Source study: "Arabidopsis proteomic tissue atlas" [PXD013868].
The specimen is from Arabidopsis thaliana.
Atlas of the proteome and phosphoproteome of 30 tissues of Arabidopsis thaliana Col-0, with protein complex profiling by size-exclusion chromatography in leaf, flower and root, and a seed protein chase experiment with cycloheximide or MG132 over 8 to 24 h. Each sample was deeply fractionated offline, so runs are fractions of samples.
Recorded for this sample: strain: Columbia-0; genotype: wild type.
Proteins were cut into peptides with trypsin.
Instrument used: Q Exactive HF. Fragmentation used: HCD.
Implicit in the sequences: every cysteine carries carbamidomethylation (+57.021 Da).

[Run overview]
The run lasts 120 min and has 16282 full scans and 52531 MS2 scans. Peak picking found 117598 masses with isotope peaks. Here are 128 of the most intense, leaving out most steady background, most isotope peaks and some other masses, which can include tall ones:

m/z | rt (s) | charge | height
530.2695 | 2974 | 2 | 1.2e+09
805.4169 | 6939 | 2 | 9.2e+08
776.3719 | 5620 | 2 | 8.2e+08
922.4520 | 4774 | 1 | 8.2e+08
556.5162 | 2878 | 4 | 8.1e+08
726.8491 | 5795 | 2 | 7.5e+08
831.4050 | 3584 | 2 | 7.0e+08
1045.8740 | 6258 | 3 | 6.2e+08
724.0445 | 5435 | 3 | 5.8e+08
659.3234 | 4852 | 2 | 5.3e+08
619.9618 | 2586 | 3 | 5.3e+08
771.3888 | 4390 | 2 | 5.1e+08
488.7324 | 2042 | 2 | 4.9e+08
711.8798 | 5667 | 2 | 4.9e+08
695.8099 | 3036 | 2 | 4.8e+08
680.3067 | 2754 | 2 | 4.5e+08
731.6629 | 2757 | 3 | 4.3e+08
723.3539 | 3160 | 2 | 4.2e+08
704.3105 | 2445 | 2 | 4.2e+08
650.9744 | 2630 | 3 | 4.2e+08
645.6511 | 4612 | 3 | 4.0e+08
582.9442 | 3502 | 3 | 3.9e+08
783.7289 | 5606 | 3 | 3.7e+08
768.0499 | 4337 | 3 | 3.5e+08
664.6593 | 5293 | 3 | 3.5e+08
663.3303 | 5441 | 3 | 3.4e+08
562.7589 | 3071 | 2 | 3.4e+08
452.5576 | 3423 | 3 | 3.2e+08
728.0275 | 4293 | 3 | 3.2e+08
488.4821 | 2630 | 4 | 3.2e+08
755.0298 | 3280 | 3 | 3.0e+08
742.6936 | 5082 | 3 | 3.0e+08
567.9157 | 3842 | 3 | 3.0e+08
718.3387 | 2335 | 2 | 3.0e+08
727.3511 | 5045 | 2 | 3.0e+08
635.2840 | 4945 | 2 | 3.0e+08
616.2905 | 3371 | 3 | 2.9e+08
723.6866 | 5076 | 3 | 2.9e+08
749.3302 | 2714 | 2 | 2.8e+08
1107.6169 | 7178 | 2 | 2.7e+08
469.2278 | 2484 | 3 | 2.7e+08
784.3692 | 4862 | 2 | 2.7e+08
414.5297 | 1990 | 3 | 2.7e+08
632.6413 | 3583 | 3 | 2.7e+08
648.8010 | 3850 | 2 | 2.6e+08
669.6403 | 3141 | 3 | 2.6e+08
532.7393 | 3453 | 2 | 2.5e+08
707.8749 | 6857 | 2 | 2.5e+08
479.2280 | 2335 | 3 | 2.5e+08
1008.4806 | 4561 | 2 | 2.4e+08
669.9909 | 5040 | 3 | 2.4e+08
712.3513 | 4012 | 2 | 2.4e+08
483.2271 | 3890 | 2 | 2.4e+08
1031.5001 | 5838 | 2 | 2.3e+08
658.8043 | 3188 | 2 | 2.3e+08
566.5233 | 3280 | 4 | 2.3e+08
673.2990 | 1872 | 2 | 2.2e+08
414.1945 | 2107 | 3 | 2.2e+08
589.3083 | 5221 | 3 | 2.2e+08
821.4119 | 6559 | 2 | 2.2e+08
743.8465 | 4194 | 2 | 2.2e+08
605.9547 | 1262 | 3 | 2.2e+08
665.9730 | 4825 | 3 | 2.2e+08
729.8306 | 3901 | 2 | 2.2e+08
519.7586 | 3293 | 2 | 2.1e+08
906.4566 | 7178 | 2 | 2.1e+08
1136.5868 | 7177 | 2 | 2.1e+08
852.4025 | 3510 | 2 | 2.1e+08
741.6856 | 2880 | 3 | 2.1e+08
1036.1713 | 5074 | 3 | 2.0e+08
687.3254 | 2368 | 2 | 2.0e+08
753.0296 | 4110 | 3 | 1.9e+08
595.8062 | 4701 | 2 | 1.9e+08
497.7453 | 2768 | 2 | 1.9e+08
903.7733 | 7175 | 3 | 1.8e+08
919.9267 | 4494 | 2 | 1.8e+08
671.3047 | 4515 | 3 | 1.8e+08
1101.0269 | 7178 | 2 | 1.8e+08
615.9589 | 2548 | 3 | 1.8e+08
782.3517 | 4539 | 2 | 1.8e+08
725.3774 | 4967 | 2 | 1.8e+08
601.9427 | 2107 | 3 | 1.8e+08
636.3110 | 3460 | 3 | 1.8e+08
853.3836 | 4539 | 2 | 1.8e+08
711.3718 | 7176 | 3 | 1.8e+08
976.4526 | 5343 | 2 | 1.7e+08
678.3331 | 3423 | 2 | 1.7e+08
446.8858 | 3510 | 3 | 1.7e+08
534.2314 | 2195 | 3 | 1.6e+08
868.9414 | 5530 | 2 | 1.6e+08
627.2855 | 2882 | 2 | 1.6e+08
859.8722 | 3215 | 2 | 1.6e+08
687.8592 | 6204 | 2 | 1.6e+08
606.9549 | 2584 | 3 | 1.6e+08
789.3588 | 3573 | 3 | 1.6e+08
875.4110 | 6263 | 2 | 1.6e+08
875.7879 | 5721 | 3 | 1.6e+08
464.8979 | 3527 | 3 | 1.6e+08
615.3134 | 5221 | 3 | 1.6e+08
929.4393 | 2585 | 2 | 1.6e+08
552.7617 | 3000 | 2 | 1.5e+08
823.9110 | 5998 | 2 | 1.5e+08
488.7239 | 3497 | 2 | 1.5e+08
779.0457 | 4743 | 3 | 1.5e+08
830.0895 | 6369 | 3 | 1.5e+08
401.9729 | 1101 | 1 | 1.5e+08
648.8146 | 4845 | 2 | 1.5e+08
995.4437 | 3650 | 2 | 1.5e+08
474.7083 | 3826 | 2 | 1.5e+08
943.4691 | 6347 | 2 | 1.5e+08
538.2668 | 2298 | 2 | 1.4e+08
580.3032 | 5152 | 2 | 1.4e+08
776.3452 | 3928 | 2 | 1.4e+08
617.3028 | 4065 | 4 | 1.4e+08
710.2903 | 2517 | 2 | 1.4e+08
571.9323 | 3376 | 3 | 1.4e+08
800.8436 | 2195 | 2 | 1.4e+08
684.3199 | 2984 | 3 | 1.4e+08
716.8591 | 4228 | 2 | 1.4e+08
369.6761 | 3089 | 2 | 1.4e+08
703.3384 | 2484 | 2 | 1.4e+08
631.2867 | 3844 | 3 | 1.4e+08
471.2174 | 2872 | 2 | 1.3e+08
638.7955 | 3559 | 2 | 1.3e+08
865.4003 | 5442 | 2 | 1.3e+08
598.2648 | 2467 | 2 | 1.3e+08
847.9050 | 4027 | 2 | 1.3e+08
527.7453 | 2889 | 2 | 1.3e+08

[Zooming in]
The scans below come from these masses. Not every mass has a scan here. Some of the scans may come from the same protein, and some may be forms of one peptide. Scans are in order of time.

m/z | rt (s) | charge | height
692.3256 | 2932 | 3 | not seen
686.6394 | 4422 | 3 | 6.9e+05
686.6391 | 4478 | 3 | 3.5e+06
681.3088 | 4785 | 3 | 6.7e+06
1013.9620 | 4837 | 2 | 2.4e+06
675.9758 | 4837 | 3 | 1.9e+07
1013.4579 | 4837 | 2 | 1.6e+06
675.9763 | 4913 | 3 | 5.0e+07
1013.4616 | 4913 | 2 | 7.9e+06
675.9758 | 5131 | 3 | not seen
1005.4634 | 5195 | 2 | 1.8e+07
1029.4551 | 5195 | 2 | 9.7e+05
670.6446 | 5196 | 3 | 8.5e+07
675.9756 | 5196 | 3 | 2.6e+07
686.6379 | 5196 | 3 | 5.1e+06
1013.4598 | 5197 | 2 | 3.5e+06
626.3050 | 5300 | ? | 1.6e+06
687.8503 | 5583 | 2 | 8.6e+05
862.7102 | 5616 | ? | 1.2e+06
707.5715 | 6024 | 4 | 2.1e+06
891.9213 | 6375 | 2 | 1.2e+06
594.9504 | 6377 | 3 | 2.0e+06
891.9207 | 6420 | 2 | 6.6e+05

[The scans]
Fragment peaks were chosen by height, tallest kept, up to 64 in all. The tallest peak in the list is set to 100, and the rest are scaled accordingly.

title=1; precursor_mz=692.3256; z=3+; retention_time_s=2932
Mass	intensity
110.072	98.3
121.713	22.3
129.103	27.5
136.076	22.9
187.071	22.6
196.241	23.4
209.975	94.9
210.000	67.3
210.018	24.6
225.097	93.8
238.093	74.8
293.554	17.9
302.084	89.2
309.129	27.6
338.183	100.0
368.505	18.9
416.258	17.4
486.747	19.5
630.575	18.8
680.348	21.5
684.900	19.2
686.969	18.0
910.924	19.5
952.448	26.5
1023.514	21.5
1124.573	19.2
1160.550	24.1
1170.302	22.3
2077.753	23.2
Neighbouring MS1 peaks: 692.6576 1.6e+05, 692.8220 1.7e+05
ID: none found

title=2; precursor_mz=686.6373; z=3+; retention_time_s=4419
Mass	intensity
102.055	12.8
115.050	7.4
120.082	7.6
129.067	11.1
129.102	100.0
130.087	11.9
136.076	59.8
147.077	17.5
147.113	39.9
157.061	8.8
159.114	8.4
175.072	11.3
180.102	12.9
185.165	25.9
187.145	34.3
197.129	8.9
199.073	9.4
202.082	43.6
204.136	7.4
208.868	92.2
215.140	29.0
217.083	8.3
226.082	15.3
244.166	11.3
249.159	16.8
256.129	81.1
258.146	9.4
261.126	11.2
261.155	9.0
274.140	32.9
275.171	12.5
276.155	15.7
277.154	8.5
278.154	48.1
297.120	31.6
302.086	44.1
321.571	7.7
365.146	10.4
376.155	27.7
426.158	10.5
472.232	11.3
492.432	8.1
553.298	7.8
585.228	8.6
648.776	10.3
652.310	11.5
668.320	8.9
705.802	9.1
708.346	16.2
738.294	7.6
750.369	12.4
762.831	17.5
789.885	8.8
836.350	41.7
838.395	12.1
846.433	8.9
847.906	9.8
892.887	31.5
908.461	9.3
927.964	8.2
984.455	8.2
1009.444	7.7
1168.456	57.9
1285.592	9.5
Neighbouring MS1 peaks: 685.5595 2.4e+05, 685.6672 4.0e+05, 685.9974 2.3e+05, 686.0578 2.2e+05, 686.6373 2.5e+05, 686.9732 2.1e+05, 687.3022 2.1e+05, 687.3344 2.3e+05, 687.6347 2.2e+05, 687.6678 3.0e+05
ID: SSVLM[+15.9949]DIKPW[+31.9898]DDETDMK (85%)
From: Elongation factor 1-delta 2 (At2g18110, Q9SI20)
Matched peaks:
102.055	E immonium
129.102	y1-H2O
130.087	y1-NH3
147.077	a2
147.113	y1
157.061	b2-H2O
175.072	b2
256.129	b3-H2O
261.126	y2-NH3
274.140	b3
278.154	y2
376.155	y3-NH3
648.776	y10^2
738.294	y6
762.831	y12^2
836.350	y13^2
892.887	y14^2
1168.456	y9

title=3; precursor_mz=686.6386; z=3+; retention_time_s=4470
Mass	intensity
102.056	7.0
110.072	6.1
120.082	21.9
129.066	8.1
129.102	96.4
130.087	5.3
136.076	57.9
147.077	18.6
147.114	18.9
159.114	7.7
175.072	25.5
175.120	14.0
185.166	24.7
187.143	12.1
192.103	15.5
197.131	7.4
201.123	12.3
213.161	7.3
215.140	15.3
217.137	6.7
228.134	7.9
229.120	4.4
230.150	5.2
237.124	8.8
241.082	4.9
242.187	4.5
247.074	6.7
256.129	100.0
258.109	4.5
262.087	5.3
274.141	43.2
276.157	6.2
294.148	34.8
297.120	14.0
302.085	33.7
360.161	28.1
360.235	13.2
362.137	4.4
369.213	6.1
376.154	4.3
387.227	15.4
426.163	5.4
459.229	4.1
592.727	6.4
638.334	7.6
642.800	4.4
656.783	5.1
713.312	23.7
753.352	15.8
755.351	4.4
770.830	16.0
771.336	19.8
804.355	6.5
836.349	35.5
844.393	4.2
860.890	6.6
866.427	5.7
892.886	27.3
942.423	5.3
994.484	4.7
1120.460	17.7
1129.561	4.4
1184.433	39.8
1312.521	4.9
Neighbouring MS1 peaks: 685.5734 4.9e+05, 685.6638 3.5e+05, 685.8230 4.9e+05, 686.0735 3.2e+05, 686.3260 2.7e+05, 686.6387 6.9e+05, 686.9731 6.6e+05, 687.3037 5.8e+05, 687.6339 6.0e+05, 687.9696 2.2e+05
Same precursor as scan 2. A modification may sit on another residue here, which would move the fragments between the two sites. Recurring here: that scan's b2, b3, y1, y13^2 and y14^2.
ID: SSVLMDIKPW[+31.9898]DDETDM[+15.9949]K (80%)
From: Elongation factor 1-delta 2 (At2g18110, Q9SI20), if the peptide is right
Matched peaks:
102.056	E immonium
129.102	y1-H2O
130.087	y1-NH3
147.077	a2
147.114	y1
175.072	b2
185.166	internal VL-CO
201.123	internal DI-CO
213.161	internal VL
229.120	internal DI
230.150	y2-CH4SO
242.187	internal IK
247.074	internal MD
256.129	b3-H2O
274.141	b3
294.148	y2
360.161	internal LMD
369.213	b4-H2O
387.227	b4
426.163	y7-H2O^2
459.229	internal VLMD
592.727	y9^2
656.783	y10^2
713.312	y11^2
770.830	y12^2
771.336	y12^2 M+1
804.355	y13-CH4SO^2
836.349	y13^2
860.890	y14-CH4SO^2
892.886	y14^2
942.423	y15^2
1184.433	y9
1312.521	y10

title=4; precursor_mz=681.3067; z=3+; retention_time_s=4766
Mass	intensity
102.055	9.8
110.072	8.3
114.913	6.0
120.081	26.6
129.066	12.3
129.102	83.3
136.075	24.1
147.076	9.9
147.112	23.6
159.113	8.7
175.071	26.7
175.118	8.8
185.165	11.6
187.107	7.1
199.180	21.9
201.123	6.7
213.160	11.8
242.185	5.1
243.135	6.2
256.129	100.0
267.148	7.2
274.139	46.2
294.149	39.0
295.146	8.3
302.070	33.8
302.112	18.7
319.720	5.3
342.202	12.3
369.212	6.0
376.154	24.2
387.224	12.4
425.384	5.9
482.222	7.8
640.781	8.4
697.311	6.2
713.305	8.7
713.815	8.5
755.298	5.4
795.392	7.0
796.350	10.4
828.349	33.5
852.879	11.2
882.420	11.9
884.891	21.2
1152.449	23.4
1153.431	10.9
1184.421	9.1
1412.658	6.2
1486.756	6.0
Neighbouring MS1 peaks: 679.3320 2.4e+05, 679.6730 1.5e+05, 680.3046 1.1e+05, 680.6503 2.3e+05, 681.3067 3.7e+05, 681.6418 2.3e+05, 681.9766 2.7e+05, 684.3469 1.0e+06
Against scan 2, this peptide measures about 15.99 Da lighter. The peaks in common include that scan's b2, b3 and y1. Shifted by that mass, divided by the ion's charge: scan 2's y9 to 1152.449, y10^2 to 640.781, y13^2 to 828.349, y14^2 to 884.891.
ID: SSVLM[+15.9949]DIKPWDDETDM[+15.9949]K (99%)
From: Elongation factor 1-delta 2 (At2g18110, Q9SI20)
Matched peaks:
102.055	E immonium
129.102	y1-H2O
147.076	a2
147.112	y1
159.113	internal SV-CO
175.071	b2
185.165	internal VL-CO
187.107	internal SV
213.160	internal VL
242.185	internal IK
256.129	b3-H2O
274.139	b3
294.149	y2
302.112	internal WD
369.212	b4-H2O
376.154	internal LM[+15.9949]D
387.224	b4
640.781	y10^2
796.350	y13-CH4SO^2
828.349	y13^2
884.891	y14^2
1152.449	y9

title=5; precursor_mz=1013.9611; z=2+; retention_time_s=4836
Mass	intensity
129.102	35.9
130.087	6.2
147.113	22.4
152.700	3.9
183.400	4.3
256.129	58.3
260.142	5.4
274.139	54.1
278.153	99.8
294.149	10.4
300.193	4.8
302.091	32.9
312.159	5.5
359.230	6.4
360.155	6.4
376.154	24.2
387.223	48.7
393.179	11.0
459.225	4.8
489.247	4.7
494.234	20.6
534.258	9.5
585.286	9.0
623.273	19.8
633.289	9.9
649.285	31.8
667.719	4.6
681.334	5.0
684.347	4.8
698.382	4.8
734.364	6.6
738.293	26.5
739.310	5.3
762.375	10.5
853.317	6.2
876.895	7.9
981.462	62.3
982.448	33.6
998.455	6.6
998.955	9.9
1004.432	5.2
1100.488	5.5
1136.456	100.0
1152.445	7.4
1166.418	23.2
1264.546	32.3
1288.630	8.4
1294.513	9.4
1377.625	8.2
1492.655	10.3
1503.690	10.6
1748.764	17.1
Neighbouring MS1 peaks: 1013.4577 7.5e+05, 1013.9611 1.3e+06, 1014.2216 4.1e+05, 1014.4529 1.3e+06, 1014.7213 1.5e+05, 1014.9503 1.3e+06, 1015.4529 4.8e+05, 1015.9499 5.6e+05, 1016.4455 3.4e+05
ID: SSVLM[+15.9949]DIKPWDDETDMK via the M+1 peak (99%)
From: Elongation factor 1-delta 2 (At2g18110, Q9SI20)
Matched peaks:
129.102	y1-H2O
130.087	y1-NH3
147.113	y1
256.129	b3-H2O
260.142	y2-H2O
274.139	b3
278.153	y2
300.193	internal SVL
359.230	a4
376.154	y3-NH3
387.223	b4
393.179	y3
494.234	y4
534.258	b5
585.286	b6-CH4SO
623.273	y5
649.285	b6
738.293	y6
762.375	b7
853.317	y7
876.895	y14^2
981.462	parent-CH4SO^2
1136.456	y9
1264.546	y10
1288.630	b11
1377.625	y11
1492.655	y12
1748.764	b15

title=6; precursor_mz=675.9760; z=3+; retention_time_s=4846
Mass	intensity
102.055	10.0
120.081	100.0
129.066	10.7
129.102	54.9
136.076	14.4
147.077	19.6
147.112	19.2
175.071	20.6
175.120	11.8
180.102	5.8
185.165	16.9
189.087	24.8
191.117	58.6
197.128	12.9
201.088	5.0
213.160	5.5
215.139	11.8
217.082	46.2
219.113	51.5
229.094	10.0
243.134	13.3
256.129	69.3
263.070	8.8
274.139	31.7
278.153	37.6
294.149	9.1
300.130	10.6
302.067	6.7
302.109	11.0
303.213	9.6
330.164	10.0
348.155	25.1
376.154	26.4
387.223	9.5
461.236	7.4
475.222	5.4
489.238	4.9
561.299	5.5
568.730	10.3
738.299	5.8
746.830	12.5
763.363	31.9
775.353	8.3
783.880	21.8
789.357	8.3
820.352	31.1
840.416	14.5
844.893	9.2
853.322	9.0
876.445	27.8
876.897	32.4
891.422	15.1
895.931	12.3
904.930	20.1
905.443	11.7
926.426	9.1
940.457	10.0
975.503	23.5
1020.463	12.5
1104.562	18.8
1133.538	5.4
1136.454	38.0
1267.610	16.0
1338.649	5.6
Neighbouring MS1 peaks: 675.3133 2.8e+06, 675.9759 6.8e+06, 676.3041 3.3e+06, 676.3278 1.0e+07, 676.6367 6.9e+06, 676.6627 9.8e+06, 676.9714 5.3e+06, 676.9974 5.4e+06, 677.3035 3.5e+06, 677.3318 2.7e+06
Compared with scan 4, the neutral mass is about 15.99 Da lighter. The peaks in common include scan 4's b2, b3, b4 and y1. Moved by the same mass, divided by the ion's charge: scan 4's y2 to 278.153, y9 to 1136.454, y13^2 to 820.352, y14^2 to 876.897.
ID: SSVLM[+15.9949]DIKPWDDETDMK (99%)
From: Elongation factor 1-delta 2 (At2g18110, Q9SI20)
Matched peaks:
102.055	E immonium
129.102	y1-H2O
147.077	a2
147.112	y1
175.071	b2
256.129	b3-H2O
274.139	b3
278.153	y2
376.154	y3-NH3
387.223	b4
475.222	internal VLM[+15.9949]D
489.238	internal LM[+15.9949]DI
568.730	y9^2
738.299	y6
746.830	y12^2
820.352	y13^2
844.893	y14-CH4SO^2
853.322	y7
876.897	y14^2
926.426	y15^2
1136.454	y9
Likely interfering peptide: FAEINNAYEVLSDEEKR/3 at m/z 676.33, with y1 175.120, b2 219.113, y2 303.213, b3 348.155, b4 461.236, y4 561.299, y7 876.445, y8 975.503, y10 1267.610, y11 1338.649

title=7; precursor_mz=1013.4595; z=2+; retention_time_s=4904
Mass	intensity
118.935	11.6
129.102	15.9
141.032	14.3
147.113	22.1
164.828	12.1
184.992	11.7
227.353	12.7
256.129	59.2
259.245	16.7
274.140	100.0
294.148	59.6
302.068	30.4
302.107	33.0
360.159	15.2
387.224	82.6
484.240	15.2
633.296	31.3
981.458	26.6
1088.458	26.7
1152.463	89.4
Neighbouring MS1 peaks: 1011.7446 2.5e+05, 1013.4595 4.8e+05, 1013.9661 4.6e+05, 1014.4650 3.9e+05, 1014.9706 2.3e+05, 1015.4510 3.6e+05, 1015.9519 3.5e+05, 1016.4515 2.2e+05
Same neutral mass as scan 6, in a different charge state. A modification may sit on another residue here, which would move the fragments between the two sites. The peaks in common include scan 6's b3, b4 and y1.
ID: SSVLMDIKPWDDETDM[+15.9949]K (90%)
From: Elongation factor 1-delta 2 (At2g18110, Q9SI20)
Matched peaks:
129.102	y1-H2O
147.113	y1
256.129	b3-H2O
274.140	b3
294.148	y2
360.159	internal LMD
387.224	b4
633.296	b6
981.458	parent-CH4SO^2
1088.458	y9-CH4SO
1152.463	y9

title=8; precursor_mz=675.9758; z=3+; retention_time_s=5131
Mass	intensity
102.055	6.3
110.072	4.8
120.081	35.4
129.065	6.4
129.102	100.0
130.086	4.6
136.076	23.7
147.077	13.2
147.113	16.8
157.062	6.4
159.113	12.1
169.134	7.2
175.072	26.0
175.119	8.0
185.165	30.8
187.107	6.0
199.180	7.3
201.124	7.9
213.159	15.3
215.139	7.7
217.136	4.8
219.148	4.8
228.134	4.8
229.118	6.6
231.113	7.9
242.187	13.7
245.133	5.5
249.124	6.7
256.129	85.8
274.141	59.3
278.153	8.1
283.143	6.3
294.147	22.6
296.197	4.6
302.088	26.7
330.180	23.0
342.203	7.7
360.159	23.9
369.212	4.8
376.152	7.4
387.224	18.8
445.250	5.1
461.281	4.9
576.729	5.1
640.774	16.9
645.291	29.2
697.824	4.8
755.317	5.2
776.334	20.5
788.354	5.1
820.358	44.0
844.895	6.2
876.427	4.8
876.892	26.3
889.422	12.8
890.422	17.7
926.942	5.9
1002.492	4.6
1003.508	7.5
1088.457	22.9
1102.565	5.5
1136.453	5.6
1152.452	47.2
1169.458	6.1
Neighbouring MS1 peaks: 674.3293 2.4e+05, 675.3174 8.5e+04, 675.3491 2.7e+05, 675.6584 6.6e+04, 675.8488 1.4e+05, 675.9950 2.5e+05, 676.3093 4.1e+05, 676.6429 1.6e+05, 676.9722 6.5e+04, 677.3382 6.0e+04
Same precursor as scan 6, but 5 min later. A modification may sit on another residue here, which would move the fragments between the two sites. Shared peaks include that scan's b2, b3, b4, y1, y13^2 and y14^2.
ID: SSVLMDIKPWDDETDM[+15.9949]K (90%)
From: Elongation factor 1-delta 2 (At2g18110, Q9SI20)
Matched peaks:
102.055	E immonium
129.102	y1-H2O
130.086	y1-NH3
147.077	a2
147.113	y1
157.062	b2-H2O
175.072	b2
256.129	b3-H2O
274.141	b3
294.147	y2
360.159	internal LMD
369.212	b4-H2O
387.224	b4
576.729	y9^2
640.774	y10^2
788.354	y13-CH4SO^2
820.358	y13^2
844.895	y14-CH4SO^2
876.892	y14^2
1088.457	y9-CH4SO
1152.452	y9

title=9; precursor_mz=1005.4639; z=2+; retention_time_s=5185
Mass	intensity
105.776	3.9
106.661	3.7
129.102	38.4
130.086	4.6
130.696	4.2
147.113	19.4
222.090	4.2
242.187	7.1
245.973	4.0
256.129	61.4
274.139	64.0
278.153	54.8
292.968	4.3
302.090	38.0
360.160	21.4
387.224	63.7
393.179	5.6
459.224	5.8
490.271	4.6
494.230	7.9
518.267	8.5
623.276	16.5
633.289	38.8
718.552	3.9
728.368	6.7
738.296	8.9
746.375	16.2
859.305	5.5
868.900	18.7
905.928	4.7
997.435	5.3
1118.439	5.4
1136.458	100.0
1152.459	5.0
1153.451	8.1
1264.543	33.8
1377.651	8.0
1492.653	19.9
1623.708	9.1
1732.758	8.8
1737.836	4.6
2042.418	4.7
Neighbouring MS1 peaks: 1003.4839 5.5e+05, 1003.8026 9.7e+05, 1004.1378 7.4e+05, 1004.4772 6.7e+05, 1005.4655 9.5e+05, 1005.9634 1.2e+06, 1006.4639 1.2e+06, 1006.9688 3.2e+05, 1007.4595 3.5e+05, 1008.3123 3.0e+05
Compared with scan 7, the neutral mass is about 15.99 Da lighter. Shared peaks include scan 7's b3, b4, b6 and y1. Shifted by that mass: that scan's y2 to 278.153, y9 to 1136.458.
ID: SSVLMDIKPWDDETDMK (99%)
From: Elongation factor 1-delta 2 (At2g18110, Q9SI20)
Matched peaks:
129.102	y1-H2O
130.086	y1-NH3
147.113	y1
242.187	internal IK
256.129	b3-H2O
274.139	b3
278.153	y2
360.160	internal LMD
387.224	b4
393.179	y3
459.224	internal VLMD
490.271	a5
494.230	y4
518.267	b5
623.276	y5
633.289	b6
728.368	b7-H2O
738.296	y6
746.375	b7
868.900	y14^2
1118.439	y9-H2O
1136.458	y9
1264.543	y10
1377.651	y11
1492.653	y12
1623.708	y13
1732.758	b15

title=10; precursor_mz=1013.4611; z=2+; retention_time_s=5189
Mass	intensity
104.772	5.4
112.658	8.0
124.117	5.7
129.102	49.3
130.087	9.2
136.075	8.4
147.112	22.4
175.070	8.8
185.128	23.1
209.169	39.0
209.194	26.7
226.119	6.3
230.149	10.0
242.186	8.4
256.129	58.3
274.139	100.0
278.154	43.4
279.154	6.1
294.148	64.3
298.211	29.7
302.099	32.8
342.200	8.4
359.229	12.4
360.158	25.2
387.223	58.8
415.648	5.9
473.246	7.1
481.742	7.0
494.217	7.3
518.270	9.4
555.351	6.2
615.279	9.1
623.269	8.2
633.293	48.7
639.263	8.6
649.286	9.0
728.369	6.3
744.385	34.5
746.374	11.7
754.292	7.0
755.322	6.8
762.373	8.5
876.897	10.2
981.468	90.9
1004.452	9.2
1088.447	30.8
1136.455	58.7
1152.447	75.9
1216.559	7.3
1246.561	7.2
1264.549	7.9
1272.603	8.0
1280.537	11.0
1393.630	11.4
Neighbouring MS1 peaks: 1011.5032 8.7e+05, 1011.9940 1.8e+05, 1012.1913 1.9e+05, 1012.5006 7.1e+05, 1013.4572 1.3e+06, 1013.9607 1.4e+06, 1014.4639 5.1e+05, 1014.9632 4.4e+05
Same neutral mass as scan 6, in a different charge state, but 6 min later. A modification may sit on another residue here, which would move the fragments between the two sites. Recurring here: scan 6's b2, b3, b4, y1 and y14^2.
ID: SSVLMDIKPWDDETDM[+15.9949]K (99%)
From: Elongation factor 1-delta 2 (At2g18110, Q9SI20)
Matched peaks:
129.102	y1-H2O
130.087	y1-NH3
147.112	y1
175.070	b2
230.149	y2-CH4SO
242.186	internal IK
256.129	b3-H2O
274.139	b3
294.148	y2
359.229	a4
360.158	internal LMD
387.223	b4
615.279	b6-H2O
633.293	b6
639.263	y5
728.369	b7-H2O
746.374	b7
754.292	y6
876.897	y14^2
1004.452	parent-H2O^2
1088.447	y9-CH4SO
1152.447	y9
1280.537	y10
1393.630	y11

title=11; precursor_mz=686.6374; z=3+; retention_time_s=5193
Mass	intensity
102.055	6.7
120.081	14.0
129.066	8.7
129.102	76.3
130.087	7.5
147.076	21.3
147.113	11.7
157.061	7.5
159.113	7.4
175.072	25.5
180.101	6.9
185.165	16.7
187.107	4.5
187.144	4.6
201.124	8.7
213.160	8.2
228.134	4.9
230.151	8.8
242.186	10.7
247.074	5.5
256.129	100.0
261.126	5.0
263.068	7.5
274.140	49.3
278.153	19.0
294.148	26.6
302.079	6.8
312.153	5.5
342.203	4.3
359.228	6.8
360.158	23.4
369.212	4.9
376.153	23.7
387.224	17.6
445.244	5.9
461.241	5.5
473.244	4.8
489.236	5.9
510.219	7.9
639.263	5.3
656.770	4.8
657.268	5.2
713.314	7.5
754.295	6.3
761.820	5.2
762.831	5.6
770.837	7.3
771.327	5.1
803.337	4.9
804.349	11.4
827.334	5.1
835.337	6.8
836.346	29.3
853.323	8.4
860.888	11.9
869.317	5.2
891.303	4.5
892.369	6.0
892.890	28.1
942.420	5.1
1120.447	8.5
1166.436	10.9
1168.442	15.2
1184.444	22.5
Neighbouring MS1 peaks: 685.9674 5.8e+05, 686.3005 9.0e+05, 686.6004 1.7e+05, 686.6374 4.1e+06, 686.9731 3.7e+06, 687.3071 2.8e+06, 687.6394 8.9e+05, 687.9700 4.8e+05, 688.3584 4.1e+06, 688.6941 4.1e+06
Same precursor as scan 2, but 13 min later. A modification may sit on another residue here, which would move the fragments between the two sites. Shared peaks include that scan's b2, b3, y1, y13^2 and y14^2.
ID: SSVLMDIKPW[+31.9898]DDETDM[+15.9949]K (90%)
From: Elongation factor 1-delta 2 (At2g18110, Q9SI20)
Matched peaks:
102.055	E immonium
129.102	y1-H2O
130.087	y1-NH3
147.076	a2
147.113	y1
157.061	b2-H2O
159.113	internal SV-CO
175.072	b2
185.165	internal VL-CO
187.107	internal SV
213.160	internal VL
230.151	y2-CH4SO
242.186	internal IK
247.074	internal MD
256.129	b3-H2O
263.068	internal DM[+15.9949]
274.140	b3
294.148	y2
359.228	a4
360.158	internal LMD
369.212	b4-H2O
387.224	b4
473.244	internal LMDI
510.219	y4
639.263	y5
656.770	y10^2
657.268	y10^2 M+1
713.314	y11^2
754.295	y6
761.820	y12-H2O^2
770.837	y12^2
804.349	y13-CH4SO^2
827.334	y13-H2O^2
836.346	y13^2
860.888	y14-CH4SO^2
869.317	y7
892.890	y14^2
942.420	y15^2
1120.447	y9-CH4SO
1166.436	y9-H2O
1184.444	y9

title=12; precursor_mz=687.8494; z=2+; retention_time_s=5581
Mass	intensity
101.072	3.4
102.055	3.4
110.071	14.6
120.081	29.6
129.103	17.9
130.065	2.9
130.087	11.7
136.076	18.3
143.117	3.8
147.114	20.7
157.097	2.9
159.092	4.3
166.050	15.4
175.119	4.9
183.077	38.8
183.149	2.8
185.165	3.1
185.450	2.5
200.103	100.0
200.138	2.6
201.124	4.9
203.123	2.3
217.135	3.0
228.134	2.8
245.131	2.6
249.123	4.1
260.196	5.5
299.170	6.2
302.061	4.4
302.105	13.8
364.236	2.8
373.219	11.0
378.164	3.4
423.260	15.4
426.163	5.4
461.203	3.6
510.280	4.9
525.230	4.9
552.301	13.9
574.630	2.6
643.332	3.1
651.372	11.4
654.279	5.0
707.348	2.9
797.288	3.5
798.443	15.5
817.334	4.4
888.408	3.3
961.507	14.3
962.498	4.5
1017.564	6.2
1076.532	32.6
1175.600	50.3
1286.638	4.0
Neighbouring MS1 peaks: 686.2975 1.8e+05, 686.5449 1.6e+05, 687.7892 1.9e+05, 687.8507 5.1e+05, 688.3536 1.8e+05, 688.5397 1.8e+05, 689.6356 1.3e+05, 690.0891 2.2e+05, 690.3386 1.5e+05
ID: AQVDYFVEYLK (99%)
From: Defective in cullin neddylation protein (AT9943_LOCUS1372, A0A7G2DTI4)
Matched peaks:
101.072	Q immonium
102.055	E immonium
120.081	F immonium
129.103	y1-H2O
130.087	y1-NH3
136.076	Y immonium
147.114	y1
183.077	b2-NH3
200.103	b2
200.138	internal QV-CO
228.134	internal QV
260.196	y2
299.170	b3
378.164	internal VDY
423.260	y3
426.163	internal DYF
552.301	y4
643.332	y10-H2O^2
651.372	y5
798.443	y6
961.507	y7
1076.532	y8
1175.600	y9
1286.638	y10-NH3

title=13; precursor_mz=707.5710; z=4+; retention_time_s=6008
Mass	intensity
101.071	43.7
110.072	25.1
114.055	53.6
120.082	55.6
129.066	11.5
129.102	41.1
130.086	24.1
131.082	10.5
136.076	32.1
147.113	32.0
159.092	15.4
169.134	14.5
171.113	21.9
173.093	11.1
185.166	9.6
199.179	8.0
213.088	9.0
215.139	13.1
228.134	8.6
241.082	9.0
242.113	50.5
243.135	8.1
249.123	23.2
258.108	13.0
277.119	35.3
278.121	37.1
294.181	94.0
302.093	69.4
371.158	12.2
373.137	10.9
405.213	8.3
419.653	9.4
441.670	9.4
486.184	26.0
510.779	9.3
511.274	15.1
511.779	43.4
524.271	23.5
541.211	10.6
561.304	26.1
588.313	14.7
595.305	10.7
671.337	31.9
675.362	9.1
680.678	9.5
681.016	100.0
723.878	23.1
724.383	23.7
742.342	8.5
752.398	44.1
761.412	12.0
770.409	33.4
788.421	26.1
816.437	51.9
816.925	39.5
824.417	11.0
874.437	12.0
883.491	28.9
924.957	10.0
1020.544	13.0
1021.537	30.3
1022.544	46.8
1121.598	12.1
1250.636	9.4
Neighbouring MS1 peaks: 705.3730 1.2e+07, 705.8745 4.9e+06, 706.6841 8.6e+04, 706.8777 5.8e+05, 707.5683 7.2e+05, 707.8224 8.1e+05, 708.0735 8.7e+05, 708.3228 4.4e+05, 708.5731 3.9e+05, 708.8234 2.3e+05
ID: no confident match

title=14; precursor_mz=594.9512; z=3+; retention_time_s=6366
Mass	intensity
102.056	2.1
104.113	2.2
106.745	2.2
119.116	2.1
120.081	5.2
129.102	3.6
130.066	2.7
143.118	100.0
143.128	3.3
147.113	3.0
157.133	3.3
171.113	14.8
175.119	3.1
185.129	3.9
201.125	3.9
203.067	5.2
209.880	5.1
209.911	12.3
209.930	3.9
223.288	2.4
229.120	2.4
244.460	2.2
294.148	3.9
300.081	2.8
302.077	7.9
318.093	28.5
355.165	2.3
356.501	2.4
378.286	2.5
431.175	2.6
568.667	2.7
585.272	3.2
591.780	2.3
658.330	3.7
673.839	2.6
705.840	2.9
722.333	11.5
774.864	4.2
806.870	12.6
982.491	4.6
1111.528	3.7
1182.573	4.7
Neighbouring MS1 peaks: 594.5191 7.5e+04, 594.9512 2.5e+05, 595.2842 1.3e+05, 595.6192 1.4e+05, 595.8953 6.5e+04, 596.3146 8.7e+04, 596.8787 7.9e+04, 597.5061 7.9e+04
ID: GISDDLAEFLHQYM[+15.9949]K (99%)
From: Defective in cullin neddylation protein (AT9943_LOCUS1372, A0A7G2DTI4)
Matched peaks:
102.056	E immonium
120.081	F immonium
129.102	y1-H2O
143.118	a2
147.113	y1
157.133	internal LA-CO
171.113	b2
185.129	internal LA
201.125	internal IS
203.067	internal SD
229.120	internal DL
294.148	y2
300.081	internal SDD-H2O
318.093	internal SDD
355.165	b4-H2O
431.175	internal ISDD
585.272	y4
591.780	y9^2
658.330	y5-CH4SO
673.839	y11-CH4SO^2
705.840	y11^2
722.333	y5
806.870	y13^2
982.491	y7
1111.528	y8
1182.573	y9

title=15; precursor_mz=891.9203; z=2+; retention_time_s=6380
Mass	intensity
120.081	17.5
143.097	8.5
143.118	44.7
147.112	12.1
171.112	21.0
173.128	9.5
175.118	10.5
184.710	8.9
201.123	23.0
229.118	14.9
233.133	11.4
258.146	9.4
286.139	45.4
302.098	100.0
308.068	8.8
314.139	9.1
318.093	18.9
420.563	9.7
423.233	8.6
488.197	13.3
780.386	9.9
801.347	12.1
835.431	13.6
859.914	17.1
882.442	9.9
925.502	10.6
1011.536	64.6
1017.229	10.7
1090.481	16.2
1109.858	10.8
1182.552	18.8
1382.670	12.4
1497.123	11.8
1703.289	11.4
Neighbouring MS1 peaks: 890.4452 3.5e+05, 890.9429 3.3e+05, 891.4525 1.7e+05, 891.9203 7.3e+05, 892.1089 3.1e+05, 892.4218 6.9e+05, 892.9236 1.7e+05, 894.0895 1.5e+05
Same neutral mass as scan 14, at another charge and at about the same time. The peaks in common include that scan's b2, y1 and y9.
ID: GISDDLAEFLHQYM[+15.9949]K (90%)
From: Defective in cullin neddylation protein (AT9943_LOCUS1372, A0A7G2DTI4)
Matched peaks:
120.081	F immonium
143.118	a2
147.112	y1
171.112	b2
258.146	b3
318.093	internal SDD
488.197	b5
801.347	b8
859.914	parent-CH4SO^2
1182.552	y9

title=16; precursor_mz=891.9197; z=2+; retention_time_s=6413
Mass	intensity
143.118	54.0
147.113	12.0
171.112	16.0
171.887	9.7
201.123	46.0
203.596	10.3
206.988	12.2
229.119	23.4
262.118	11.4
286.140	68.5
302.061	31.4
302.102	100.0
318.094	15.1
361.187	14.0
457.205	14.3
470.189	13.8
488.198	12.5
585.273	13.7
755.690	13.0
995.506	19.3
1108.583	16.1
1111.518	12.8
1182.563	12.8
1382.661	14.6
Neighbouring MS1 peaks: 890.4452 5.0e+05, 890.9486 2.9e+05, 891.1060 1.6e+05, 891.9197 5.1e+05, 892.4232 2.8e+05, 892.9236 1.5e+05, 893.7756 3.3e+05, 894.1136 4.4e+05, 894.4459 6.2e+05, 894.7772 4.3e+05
Same precursor as scan 15. Shared peaks include scan 15's b2, b5, y1 and y9.
ID: GISDDLAEFLHQYM[+15.9949]K (98%)
From: Defective in cullin neddylation protein (AT9943_LOCUS1372, A0A7G2DTI4)
Matched peaks:
143.118	a2
147.113	y1
171.112	b2
318.094	internal SDD
457.205	y3
470.189	b5-H2O
488.198	b5
585.273	y4
1111.518	y8
1182.563	y9

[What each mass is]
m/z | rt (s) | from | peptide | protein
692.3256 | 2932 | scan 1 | unassigned | -
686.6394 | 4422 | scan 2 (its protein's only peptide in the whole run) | SSVLM[+15.9949]DIKPW[+31.9898]DDETDMK | At2g18110 (rests on one peptide)
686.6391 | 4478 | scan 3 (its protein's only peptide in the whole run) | SSVLMDIKPW[+31.9898]DDETDM[+15.9949]K (uncertain) | At2g18110, if the peptide is right (rests on one peptide)
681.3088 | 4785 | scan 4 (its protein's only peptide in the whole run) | SSVLM[+15.9949]DIKPWDDETDM[+15.9949]K | At2g18110 (rests on one peptide)
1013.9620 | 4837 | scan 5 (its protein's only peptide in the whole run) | SSVLM[+15.9949]DIKPWDDETDMK via the M+1 peak | At2g18110 (rests on one peptide)
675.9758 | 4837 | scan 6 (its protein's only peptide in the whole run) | SSVLM[+15.9949]DIKPWDDETDMK | At2g18110 (rests on one peptide)
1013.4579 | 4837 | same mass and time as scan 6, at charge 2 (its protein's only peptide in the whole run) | SSVLM[+15.9949]DIKPWDDETDMK | At2g18110 (rests on one peptide)
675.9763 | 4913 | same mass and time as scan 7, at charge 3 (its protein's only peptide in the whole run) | SSVLMDIKPWDDETDM[+15.9949]K | At2g18110 (rests on one peptide)
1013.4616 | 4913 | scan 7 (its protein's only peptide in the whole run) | SSVLMDIKPWDDETDM[+15.9949]K | At2g18110 (rests on one peptide)
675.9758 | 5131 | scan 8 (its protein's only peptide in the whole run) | SSVLMDIKPWDDETDM[+15.9949]K | At2g18110 (rests on one peptide)
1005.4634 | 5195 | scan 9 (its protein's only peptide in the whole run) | SSVLMDIKPWDDETDMK | At2g18110 (rests on one peptide)
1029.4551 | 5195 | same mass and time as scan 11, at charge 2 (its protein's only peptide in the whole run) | SSVLMDIKPW[+31.9898]DDETDM[+15.9949]K | At2g18110 (rests on one peptide)
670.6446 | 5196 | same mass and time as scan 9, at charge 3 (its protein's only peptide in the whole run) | SSVLMDIKPWDDETDMK | At2g18110 (rests on one peptide)
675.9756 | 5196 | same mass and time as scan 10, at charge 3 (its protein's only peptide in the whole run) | SSVLMDIKPWDDETDM[+15.9949]K | At2g18110 (rests on one peptide)
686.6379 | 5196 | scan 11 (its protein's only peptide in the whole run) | SSVLMDIKPW[+31.9898]DDETDM[+15.9949]K | At2g18110 (rests on one peptide)
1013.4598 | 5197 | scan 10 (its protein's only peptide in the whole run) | SSVLMDIKPWDDETDM[+15.9949]K | At2g18110 (rests on one peptide)
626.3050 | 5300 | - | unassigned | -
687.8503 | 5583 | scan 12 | AQVDYFVEYLK | Defective in cullin neddylation protein (A0A7G2DTI4)
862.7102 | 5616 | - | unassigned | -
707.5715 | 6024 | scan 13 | unassigned | -
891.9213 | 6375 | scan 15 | GISDDLAEFLHQYM[+15.9949]K | Defective in cullin neddylation protein (A0A7G2DTI4)
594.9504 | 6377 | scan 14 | GISDDLAEFLHQYM[+15.9949]K | Defective in cullin neddylation protein (A0A7G2DTI4)
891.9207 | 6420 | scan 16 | GISDDLAEFLHQYM[+15.9949]K | Defective in cullin neddylation protein (A0A7G2DTI4)

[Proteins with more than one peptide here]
- Scans 12, 14, 15 and 16: 2 peptides of Defective in cullin neddylation protein (AT9943_LOCUS1372, A0A7G2DTI4). These scans cover residues 173-183 and 481-495 of its 516 residues.